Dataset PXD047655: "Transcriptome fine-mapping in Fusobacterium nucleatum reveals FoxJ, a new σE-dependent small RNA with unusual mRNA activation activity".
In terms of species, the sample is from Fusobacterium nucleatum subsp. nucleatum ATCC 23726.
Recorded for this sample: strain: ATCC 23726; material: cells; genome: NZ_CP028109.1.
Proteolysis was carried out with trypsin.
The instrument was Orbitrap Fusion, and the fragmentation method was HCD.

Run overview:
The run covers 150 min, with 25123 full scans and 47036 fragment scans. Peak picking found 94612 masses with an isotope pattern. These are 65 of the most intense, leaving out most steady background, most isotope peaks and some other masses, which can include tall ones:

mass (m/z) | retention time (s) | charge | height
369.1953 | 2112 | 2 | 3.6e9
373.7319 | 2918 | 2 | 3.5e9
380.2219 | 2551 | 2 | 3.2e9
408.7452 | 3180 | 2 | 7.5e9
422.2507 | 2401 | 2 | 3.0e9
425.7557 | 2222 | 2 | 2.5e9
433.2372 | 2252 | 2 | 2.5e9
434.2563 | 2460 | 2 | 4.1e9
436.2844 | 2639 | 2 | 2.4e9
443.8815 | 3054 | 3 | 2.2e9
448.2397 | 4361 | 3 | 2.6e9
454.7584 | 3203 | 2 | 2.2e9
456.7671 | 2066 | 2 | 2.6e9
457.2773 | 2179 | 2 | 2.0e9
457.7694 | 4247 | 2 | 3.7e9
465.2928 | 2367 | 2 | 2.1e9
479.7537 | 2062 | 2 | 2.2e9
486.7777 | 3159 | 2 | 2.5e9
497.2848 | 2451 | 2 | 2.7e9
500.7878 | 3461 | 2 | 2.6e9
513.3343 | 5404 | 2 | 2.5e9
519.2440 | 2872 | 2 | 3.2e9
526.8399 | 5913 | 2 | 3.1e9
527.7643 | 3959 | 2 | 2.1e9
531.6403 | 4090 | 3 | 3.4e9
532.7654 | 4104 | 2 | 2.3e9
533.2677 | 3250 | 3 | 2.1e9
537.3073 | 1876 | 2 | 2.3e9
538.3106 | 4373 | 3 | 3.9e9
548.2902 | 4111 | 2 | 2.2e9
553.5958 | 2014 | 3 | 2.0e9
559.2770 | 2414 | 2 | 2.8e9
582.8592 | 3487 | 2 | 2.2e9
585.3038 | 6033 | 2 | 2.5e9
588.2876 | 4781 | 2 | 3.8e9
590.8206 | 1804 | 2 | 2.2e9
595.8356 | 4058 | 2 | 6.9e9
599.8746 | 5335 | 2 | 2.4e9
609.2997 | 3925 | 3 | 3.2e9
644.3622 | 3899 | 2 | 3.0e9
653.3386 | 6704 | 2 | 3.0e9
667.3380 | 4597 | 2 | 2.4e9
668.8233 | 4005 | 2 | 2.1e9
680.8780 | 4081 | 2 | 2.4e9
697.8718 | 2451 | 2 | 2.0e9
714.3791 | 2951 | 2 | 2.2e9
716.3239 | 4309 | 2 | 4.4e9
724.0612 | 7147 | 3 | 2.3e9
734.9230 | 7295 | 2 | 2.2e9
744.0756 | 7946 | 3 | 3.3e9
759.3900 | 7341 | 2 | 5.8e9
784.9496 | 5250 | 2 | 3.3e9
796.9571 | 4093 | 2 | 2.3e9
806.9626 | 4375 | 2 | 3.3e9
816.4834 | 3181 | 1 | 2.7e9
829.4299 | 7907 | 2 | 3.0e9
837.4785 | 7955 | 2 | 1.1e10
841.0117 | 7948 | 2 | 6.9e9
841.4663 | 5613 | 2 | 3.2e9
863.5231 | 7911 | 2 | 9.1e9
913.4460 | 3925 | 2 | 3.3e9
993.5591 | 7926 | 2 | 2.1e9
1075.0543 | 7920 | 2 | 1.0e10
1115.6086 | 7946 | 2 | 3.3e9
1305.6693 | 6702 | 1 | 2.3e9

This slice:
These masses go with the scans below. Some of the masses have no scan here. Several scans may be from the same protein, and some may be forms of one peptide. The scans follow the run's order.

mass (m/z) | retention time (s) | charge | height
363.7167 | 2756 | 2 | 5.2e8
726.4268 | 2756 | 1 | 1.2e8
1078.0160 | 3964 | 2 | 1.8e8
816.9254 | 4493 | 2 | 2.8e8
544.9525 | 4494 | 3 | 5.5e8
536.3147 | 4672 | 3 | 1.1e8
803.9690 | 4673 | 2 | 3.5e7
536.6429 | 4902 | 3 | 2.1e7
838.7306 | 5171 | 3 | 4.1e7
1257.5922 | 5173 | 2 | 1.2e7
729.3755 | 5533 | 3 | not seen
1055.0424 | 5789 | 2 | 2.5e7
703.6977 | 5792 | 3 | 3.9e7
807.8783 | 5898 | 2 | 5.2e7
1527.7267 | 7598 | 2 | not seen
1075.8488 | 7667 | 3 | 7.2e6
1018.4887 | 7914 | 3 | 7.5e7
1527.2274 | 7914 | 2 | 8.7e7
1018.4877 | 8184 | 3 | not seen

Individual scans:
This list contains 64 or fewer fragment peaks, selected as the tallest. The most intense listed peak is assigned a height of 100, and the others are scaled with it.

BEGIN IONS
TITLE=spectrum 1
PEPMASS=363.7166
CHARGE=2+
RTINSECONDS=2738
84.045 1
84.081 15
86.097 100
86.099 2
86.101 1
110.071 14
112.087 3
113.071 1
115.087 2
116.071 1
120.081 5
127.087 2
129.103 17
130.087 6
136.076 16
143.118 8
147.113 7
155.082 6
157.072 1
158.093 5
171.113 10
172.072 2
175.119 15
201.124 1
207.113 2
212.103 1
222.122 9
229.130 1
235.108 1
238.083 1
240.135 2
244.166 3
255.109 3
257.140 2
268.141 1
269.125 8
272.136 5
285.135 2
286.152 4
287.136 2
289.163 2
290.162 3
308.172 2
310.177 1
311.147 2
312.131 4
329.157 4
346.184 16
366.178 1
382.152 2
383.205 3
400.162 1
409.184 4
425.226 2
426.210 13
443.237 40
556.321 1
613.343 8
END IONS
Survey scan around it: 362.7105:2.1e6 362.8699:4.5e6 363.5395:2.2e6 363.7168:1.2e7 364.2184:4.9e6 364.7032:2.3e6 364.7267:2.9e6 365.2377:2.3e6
Ion assignments:
175.119 y1
289.163 y2
346.184 y3
443.237 y4
222.122 y4++
556.321 y5
613.343 y6
171.113 b2
158.093 y1-NH3
272.136 y2-NH3
329.157 y3-NH3
425.226 y4-H2O
426.210 y4-NH3
143.118 a2
127.087 int. PG-CO
155.082 int. PG
172.072 int. GN
269.125 int. PGN
86.097 Imm-L/I
112.087 Imm-R-NH3
Suggested sequence: LGLPGNR (99%)
From: Glutaconate CoA-transferase subunit B (gctB, D5RC24)

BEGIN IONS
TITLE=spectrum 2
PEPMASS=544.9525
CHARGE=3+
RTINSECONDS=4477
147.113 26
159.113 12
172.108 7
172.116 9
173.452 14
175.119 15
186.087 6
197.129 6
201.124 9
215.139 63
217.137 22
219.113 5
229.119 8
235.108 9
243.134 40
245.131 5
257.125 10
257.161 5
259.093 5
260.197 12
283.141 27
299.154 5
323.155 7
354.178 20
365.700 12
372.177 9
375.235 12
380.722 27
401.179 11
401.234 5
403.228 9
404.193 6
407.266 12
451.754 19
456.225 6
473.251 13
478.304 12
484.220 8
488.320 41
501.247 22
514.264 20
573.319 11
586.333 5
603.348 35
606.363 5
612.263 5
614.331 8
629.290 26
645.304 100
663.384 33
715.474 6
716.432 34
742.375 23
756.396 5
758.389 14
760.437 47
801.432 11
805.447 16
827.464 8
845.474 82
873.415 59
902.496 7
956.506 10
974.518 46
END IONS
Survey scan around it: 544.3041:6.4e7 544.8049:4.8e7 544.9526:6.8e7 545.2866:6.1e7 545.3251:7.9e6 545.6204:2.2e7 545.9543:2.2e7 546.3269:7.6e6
Ion assignments:
147.113 y1
260.197 y2
407.266 y3
478.304 y4
606.363 y5
663.384 y6
760.437 y7
380.722 y7++
245.131 b2
401.234 b3
201.124 b3++
645.304 b5
323.155 b5++
758.389 b6
873.415 b7
217.137 a2
257.125 int. GQA
283.141 int. PGQ
354.178 int. PGQA
401.179 int. RED
404.193 int. GQAF
501.247 int. PGQAF
514.264 int. IRED
614.331 int. PGQAFI
Suggested sequence: MIREDIDPGQAFIK (99%)
From: Glutaconate CoA-transferase subunit B (gctB, D5RC24)
Probable second peptide in the scan: IEELDLTVR/2 at m/z 544.30, with y1 175.119, b2 243.134, b3 372.177, y3 375.235, y4 488.320, y5 603.348, y6 716.432, y7 845.474, y8 974.518

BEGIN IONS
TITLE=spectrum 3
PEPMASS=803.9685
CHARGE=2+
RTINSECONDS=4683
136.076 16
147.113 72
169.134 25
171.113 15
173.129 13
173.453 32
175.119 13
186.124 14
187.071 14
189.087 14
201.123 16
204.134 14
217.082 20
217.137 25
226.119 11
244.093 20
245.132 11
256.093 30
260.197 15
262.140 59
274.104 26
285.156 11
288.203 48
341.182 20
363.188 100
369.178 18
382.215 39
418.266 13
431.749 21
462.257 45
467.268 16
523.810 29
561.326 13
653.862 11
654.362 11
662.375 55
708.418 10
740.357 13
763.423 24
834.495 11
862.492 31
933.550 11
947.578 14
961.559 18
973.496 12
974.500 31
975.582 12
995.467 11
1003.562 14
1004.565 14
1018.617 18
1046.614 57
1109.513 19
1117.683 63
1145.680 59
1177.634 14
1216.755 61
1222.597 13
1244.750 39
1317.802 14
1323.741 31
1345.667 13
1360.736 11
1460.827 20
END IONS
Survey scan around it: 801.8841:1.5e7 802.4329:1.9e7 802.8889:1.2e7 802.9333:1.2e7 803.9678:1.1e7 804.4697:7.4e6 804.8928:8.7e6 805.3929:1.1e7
Compared with scan 1, this peptide measures about 880.50 Da heavier. Shared peaks include scan 1's b2. Moved by the same mass, divided by the ion's charge: that scan's y4 to 1323.741 (y13 here), y4++ to 662.375 (y13++ here).
Ion assignments:
147.113 y1
262.140 y2
363.188 y3
462.257 y4
561.326 y5
1323.741 y13
662.375 y13++
171.113 b2
708.418 b7
862.492 b9
431.749 b9++
975.582 b10
1046.614 b11
523.810 b11++
1145.680 b12
1244.750 b13
1460.827 b15
653.862 y13-NH3++
834.495 a9
947.578 a10
1018.617 a11
1117.683 a12
1216.755 a13
173.129 int. VT-CO
189.087 int. TD-CO
201.123 int. VT
217.082 int. TD
654.362 y13-NH3++ M+1
Suggested sequence: LGLPGNRGPLAVVTDK (99%)
From: Glutaconate CoA-transferase subunit B (gctB, D5RC24)
Probable second peptide in the scan: ADSIINSNMNMTLGK/2 at m/z 804.89, with b2 187.071, y2 204.134, b3 274.104, y4 418.266, y9 995.467, y10 1109.513, y11 1222.597

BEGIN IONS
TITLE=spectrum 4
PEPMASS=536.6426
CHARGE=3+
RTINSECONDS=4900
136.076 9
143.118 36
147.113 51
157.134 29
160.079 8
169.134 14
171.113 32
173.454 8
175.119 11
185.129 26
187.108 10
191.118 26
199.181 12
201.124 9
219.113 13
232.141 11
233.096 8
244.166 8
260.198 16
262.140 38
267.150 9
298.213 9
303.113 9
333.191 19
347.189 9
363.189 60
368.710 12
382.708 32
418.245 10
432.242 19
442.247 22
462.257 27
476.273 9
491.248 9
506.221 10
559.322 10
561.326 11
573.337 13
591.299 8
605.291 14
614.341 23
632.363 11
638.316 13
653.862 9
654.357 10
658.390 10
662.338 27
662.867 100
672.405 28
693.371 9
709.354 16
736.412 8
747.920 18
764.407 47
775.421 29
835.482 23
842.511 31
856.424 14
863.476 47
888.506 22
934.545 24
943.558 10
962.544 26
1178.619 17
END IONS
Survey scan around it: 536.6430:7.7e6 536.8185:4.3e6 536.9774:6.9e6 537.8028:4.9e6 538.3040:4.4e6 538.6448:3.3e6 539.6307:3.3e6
Against scan 3, the neutral mass is about 0.98 Da heavier. Recurring here: that scan's b2, y1, y2, y3, y4 and y5. Moved by the same mass, divided by the ion's charge: that scan's b9 to 863.476, b9++ to 432.242, y13++ to 662.867.
Ion assignments:
147.113 y1
262.140 y2
363.189 y3
462.257 y4
561.326 y5
632.363 y6
614.341 y12++
662.867 y13++
442.247 y13+++
747.920 y15++
171.113 b2
863.476 b9
432.242 b9++
653.862 y13-H2O++
654.357 y13-NH3++
143.118 a2
835.482 a9
157.134 int. LA-CO
185.129 int. LA
201.124 int. VT
Suggested sequence: LGLPGN(deam)RGPLAVVTDK (95%)
From: Glutaconate CoA-transferase subunit B (gctB, D5RC24)

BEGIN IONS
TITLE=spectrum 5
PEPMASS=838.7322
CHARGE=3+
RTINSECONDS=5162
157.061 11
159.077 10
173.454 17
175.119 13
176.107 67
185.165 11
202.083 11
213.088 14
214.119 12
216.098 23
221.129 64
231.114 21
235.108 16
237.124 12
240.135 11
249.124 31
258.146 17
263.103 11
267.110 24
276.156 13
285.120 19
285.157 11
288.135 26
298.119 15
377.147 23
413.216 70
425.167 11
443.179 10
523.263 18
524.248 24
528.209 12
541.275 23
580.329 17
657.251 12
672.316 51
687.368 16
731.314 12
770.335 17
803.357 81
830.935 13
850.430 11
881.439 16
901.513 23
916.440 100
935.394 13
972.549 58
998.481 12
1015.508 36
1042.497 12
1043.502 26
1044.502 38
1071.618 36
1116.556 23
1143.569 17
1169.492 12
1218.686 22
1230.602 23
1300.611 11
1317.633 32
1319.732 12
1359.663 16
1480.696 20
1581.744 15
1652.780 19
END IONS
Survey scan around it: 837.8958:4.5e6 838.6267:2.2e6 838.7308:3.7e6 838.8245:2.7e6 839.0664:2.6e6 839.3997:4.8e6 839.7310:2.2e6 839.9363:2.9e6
Ion assignments:
276.156 y2
413.216 y3
541.275 y4
672.316 y5
803.357 y6
916.440 y7
1015.508 y8
1116.556 y9
1230.602 y10
1317.633 y11
1480.696 y12
1581.744 y13
1652.780 y14
249.124 b2
258.146 y2-H2O
523.263 y4-H2O
524.248 y4-NH3
998.481 y8-NH3
1300.611 y11-NH3
231.114 b2-H2O
288.135 b3-H2O
731.314 b9-H2O
221.129 a2
159.077 int. TG
202.083 int. SN
216.098 int. NT
267.110 int. HE
285.157 int. NGI
528.209 int. MMQH
Suggested sequence: FTGSGGANGIATYSNTVIMMQHEK (99%)
From: Glutaconate CoA-transferase subunit B (gctB, D5RC24)

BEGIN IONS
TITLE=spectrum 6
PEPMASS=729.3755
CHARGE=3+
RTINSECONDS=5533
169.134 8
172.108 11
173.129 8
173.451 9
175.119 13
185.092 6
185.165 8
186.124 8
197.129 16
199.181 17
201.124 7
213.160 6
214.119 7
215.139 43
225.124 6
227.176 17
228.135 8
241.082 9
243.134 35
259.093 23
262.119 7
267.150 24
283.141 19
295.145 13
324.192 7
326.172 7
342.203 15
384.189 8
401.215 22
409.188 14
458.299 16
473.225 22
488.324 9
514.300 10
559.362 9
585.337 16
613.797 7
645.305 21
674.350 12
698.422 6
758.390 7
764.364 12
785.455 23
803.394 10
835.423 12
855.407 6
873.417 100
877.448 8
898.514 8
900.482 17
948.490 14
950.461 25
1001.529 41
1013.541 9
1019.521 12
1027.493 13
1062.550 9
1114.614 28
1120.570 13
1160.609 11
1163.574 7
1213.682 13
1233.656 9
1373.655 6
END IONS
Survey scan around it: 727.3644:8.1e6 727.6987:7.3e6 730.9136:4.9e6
Compared with scan 2, the neutral mass is about 553.27 Da heavier. Recurring here: scan 2's b3++, b5, b6 and b7.
Ion assignments:
473.225 y4
201.124 b3++
645.305 b5
758.390 b6
873.417 b7
1027.493 b9
613.797 b11++
1373.655 b12
259.093 y2-H2O
855.407 b7-H2O
283.141 int. PGQ
326.172 int. IDP
488.324 int. FIKV
Suggested sequence: MIREDIDPGQAFIKVPVEE (90%)
From: Glutaconate CoA-transferase subunit B (gctB, D5RC24)
Probable second peptide in the scan: FFNVFEGNNIEK/2 at m/z 729.36, with b2 295.145, b3 409.188, y6 674.350, y7 803.394, y8 950.461, y10 1163.574

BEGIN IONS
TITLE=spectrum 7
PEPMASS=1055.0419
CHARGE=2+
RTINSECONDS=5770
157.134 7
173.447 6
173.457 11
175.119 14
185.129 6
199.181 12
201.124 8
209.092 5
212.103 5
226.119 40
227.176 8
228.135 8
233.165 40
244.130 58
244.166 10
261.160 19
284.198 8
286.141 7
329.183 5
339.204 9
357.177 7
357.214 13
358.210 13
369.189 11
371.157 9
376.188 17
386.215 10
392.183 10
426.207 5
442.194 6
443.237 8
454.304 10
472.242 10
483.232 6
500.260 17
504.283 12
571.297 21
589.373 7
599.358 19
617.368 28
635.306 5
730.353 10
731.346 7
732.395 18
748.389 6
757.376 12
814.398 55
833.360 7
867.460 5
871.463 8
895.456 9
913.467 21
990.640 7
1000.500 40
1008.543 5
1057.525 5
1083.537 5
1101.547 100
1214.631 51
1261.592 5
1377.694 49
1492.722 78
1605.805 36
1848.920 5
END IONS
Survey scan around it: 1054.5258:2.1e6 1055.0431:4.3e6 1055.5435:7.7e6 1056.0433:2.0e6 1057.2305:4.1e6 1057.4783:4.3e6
Ion assignments:
175.119 y1
386.215 y4
443.237 y5
500.260 y6
571.297 y7
757.376 y8
814.398 y9
913.467 y10
1000.500 y11
1101.547 y12
1214.631 y13
1377.694 y14
1492.722 y15
1605.805 y16
867.460 y17++
1848.920 y18
261.160 b2
376.188 b3
504.283 b4
617.368 b5
732.395 b6
895.456 b7
1008.543 b8
369.189 y4-NH3
426.207 y5-NH3
483.232 y6-NH3
1083.537 y12-H2O
599.358 b5-H2O
233.165 a2
589.373 a5
212.103 int. GGP
244.130 int. DK
357.214 int. IDK
392.183 int. IDY
472.242 int. DKID
Suggested sequence: FIDKIDYITSVGWAGGPGGR (99%)
From: Glutaconate CoA-transferase subunit B (gctB, D5RC24)

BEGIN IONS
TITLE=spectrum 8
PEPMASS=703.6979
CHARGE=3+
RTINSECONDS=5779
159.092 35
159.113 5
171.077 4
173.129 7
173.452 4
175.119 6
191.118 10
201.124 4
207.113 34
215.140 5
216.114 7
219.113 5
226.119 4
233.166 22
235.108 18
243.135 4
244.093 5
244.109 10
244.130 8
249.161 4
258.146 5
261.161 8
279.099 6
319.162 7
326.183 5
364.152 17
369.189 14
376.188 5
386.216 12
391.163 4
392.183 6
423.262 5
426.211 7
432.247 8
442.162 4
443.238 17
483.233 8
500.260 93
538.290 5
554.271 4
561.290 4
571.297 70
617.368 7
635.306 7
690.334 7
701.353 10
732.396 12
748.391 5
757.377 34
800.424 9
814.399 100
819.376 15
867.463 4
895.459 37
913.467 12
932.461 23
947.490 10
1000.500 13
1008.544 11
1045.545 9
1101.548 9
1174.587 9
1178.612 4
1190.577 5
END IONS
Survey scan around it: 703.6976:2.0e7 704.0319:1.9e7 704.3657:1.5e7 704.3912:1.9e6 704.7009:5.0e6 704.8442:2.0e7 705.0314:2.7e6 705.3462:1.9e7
The same neutral mass as scan 7, at another charge and at about the same time. Recurring here: scan 7's y6, y7, y8, y9, y10, y11, y12 and y17++.
Ion assignments:
175.119 y1
386.216 y4
443.238 y5
500.260 y6
571.297 y7
757.377 y8
814.399 y9
913.467 y10
1000.500 y11
1101.548 y12
867.463 y17++
261.161 b2
376.188 b3
617.368 b5
732.396 b6
895.459 b7
1008.544 b8
369.189 y4-NH3
426.211 y5-NH3
483.233 y6-NH3
554.271 y7-NH3
244.130 b4-NH3++
1178.612 b10-H2O
233.166 a2
215.140 int. IT
216.114 int. GW-CO
244.109 int. GW
279.099 int. DY
392.183 int. IDY
159.092 Imm-W
Suggested sequence: FIDKIDYITSVGWAGGPGGR (99%)
From: Glutaconate CoA-transferase subunit B (gctB, D5RC24)

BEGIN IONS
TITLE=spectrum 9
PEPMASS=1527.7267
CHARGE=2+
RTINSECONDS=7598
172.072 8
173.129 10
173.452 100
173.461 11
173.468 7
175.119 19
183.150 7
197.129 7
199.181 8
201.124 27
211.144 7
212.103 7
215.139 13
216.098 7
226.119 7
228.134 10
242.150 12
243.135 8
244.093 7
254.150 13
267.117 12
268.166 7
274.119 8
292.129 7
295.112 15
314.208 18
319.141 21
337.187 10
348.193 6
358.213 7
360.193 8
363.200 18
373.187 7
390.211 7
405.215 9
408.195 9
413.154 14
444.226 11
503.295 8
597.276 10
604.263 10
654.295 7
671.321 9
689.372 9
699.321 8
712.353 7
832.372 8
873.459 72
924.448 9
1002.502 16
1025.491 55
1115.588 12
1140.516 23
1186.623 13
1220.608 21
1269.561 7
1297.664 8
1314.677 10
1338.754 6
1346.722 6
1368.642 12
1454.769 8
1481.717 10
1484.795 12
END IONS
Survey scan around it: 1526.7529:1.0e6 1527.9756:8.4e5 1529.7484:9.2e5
Ion assignments:
175.119 y1
363.200 y3
924.448 y8
1025.491 y9
1140.516 y10
1269.561 y11
1368.642 y12
1481.717 y13
295.112 b2
408.195 b3
699.321 b6
267.117 a2
671.321 a6
242.150 int. LAG
254.150 int. PGV
292.129 int. AGY
314.208 int. VTI
348.193 int. YLA
405.215 int. YLAG
Suggested sequence: MYLAGYYPGVTIEDIVEN(deam)TGFEIDTSR (90%)
From: Glutaconate CoA-transferase subunit B (gctB, D5RC24)

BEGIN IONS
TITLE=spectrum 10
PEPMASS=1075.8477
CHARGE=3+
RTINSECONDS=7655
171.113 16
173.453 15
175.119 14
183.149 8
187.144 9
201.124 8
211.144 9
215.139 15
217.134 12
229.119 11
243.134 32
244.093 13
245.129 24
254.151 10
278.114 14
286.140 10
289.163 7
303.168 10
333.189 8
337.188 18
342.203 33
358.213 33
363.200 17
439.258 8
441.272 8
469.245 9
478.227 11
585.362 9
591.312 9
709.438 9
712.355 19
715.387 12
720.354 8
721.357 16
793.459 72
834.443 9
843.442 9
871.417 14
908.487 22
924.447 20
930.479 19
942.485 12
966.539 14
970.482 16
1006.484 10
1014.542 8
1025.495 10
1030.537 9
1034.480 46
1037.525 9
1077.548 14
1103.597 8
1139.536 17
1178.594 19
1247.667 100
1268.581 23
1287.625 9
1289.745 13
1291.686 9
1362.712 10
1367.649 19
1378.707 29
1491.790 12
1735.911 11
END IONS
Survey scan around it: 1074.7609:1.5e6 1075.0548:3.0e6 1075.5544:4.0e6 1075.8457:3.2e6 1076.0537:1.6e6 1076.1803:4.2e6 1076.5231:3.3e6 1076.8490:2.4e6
Compared with scan 9, this peptide measures about 171.08 Da heavier. Shared peaks include scan 9's y1, y3, y8 and y9.
Ion assignments:
175.119 y1
363.200 y3
478.227 y4
591.312 y5
720.354 y6
924.447 y8
1025.495 y9
1139.536 y10
1268.581 y11
1367.649 y12
871.417 b7
1034.480 b8
1287.625 b11
970.482 b17-H2O++
1006.484 a8
254.151 int. PGV
342.203 int. IVE
Suggested sequence: RM(ox)YLAGYYPGVTIEDIVENTGFEIDTSR (90%)
From: Glutaconate CoA-transferase subunit B (gctB, D5RC24)

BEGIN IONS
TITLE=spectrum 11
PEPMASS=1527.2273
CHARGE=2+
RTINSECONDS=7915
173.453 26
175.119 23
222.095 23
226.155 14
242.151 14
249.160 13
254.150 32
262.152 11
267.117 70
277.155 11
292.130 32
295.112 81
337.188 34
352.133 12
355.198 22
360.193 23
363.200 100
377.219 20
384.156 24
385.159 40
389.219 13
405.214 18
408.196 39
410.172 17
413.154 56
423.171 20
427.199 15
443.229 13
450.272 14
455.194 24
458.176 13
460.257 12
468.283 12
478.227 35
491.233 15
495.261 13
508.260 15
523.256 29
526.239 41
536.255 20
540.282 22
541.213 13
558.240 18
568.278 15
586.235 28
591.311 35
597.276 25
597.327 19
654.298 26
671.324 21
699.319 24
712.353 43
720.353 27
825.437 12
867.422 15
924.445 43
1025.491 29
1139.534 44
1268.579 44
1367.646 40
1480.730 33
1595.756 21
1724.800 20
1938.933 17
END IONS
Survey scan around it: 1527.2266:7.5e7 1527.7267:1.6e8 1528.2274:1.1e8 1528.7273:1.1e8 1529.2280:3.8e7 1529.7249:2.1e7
Against scan 9, the neutral mass is about 1.00 Da lighter. Shared peaks include scan 9's b2, b3, b6, y1, y3, y8 and y9. Moved by the same mass: scan 9's y10 to 1139.534, y11 to 1268.579, y12 to 1367.646, y13 to 1480.730.
Ion assignments:
175.119 y1
262.152 y2
363.200 y3
478.227 y4
591.311 y5
720.353 y6
867.422 y7
924.445 y8
1025.491 y9
1139.534 y10
1268.579 y11
1367.646 y12
1480.730 y13
1595.756 y14
1724.800 y15
1938.933 y17
295.112 b2
408.196 b3
536.255 b5
699.319 b6
267.117 a2
508.260 a5
671.324 a6
242.151 int. LAG
249.160 int. YL-CO
254.150 int. PGV
277.155 int. YL
292.130 int. AGY
355.198 int. PGVT
384.156 int. GYY
405.214 int. YLAG
455.194 int. AGYY
468.283 int. PGVTI
597.327 int. PGVTIE
Suggested sequence: MYLAGYYPGVTIEDIVENTGFEIDTSR (99%)
From: Glutaconate CoA-transferase subunit B (gctB, D5RC24)

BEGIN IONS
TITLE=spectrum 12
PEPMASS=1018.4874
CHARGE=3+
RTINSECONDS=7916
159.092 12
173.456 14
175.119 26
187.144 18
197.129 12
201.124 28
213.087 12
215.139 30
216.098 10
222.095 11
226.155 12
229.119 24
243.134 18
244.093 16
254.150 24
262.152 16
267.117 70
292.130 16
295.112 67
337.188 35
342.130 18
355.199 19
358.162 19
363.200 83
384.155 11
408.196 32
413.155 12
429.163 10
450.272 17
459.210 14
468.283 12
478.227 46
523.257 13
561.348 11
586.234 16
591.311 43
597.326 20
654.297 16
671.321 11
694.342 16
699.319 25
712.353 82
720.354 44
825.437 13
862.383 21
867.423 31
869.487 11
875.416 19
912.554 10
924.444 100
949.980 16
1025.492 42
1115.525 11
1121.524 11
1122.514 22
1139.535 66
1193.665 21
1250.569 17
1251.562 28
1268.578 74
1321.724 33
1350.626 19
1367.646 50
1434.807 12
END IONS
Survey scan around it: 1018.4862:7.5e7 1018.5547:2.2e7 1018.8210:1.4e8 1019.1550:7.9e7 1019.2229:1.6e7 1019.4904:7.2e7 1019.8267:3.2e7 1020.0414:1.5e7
Same neutral mass as scan 11, at another charge and at about the same time. Recurring here: that scan's y5, y6, y7, y8, y9, y10, y11 and y12.
Ion assignments:
175.119 y1
262.152 y2
363.200 y3
478.227 y4
591.311 y5
720.354 y6
867.423 y7
924.444 y8
1025.492 y9
1139.535 y10
1268.578 y11
1367.646 y12
295.112 b2
408.196 b3
699.319 b6
862.383 b7
1115.525 b10
1121.524 y10-H2O
1122.514 y10-NH3
1250.569 y11-H2O
1251.562 y11-NH3
1350.626 y12-NH3
267.117 a2
671.321 a6
187.144 int. TI-CO
197.129 int. TI-H2O
201.124 int. VT
215.139 int. TI
216.098 int. NT
229.119 int. DI
244.093 int. EN
254.150 int. PGV
292.130 int. AGY
355.199 int. PGVT
358.162 int. IED
384.155 int. GYY
459.210 int. TIED
468.283 int. PGVTI
597.326 int. PGVTIE
Suggested sequence: MYLAGYYPGVTIEDIVENTGFEIDTSR (99%)
From: Glutaconate CoA-transferase subunit B (gctB, D5RC24)
Probable second peptide in the scan: LESPDEIFVPLLQHIGAPLNPLVNVGDR/3 at m/z 1018.22, with b2 243.134, y8 869.487, y11 1193.665, y13 1321.724, y14 1434.807

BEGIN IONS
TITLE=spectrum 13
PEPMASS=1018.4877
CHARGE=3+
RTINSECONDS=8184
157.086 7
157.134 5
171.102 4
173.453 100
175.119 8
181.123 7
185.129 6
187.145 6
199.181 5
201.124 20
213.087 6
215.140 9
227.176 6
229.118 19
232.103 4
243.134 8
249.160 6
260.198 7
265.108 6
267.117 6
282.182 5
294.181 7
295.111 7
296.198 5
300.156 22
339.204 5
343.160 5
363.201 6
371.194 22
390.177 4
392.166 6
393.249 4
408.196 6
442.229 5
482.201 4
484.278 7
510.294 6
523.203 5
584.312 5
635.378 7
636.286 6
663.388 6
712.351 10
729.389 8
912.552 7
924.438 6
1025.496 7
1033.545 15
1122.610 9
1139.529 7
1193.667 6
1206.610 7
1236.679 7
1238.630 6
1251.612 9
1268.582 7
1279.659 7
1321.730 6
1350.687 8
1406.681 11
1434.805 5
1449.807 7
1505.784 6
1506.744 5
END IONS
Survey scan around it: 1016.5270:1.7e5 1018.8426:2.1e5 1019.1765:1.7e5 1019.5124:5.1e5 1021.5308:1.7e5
Same precursor as scan 12, but 4 min later. Recurring here: scan 12's b2, b3, y1, y3, y8, y9, y10 and y11.
Ion assignments:
175.119 y1
363.201 y3
924.438 y8
1025.496 y9
1139.529 y10
1268.582 y11
295.111 b2
408.196 b3
267.117 a2
Suggested sequence: MYLAGYYPGVTIEDIVENTGFEIDTSR (90%)
From: Glutaconate CoA-transferase subunit B (gctB, D5RC24)

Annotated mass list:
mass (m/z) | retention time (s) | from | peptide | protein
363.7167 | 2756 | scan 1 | LGLPGNR | gctB
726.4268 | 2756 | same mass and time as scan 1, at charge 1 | LGLPGNR | gctB
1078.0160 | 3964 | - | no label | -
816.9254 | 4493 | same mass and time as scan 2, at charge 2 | MIREDIDPGQAFIK | gctB
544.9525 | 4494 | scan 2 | MIREDIDPGQAFIK | gctB
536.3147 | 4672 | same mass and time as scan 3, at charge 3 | LGLPGNRGPLAVVTDK | gctB
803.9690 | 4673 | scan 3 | LGLPGNRGPLAVVTDK | gctB
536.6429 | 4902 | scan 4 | LGLPGN(deam)RGPLAVVTDK | gctB
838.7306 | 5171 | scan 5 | FTGSGGANGIATYSNTVIMMQHEK | gctB
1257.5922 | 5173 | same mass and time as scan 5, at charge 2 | FTGSGGANGIATYSNTVIMMQHEK | gctB
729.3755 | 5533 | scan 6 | MIREDIDPGQAFIKVPVEE | gctB
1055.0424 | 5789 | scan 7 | FIDKIDYITSVGWAGGPGGR | gctB
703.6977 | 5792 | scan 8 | FIDKIDYITSVGWAGGPGGR | gctB
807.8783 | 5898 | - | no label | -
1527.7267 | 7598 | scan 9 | MYLAGYYPGVTIEDIVEN(deam)TGFEIDTSR | gctB
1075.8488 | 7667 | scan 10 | RM(ox)YLAGYYPGVTIEDIVENTGFEIDTSR | gctB
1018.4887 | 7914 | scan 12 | MYLAGYYPGVTIEDIVENTGFEIDTSR | gctB
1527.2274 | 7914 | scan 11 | MYLAGYYPGVTIEDIVENTGFEIDTSR | gctB
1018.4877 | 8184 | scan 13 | MYLAGYYPGVTIEDIVENTGFEIDTSR | gctB

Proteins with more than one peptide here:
- Scans 1, 2, 3, 4, 5, 6, 7, 8, 9, 10, 11, 12 and 13: 8 peptides of Glutaconate CoA-transferase subunit B (gctB, D5RC24). These scans cover residues 134-157, 160-179, 182-197, 208-235 and 249-267 of its 267 residues.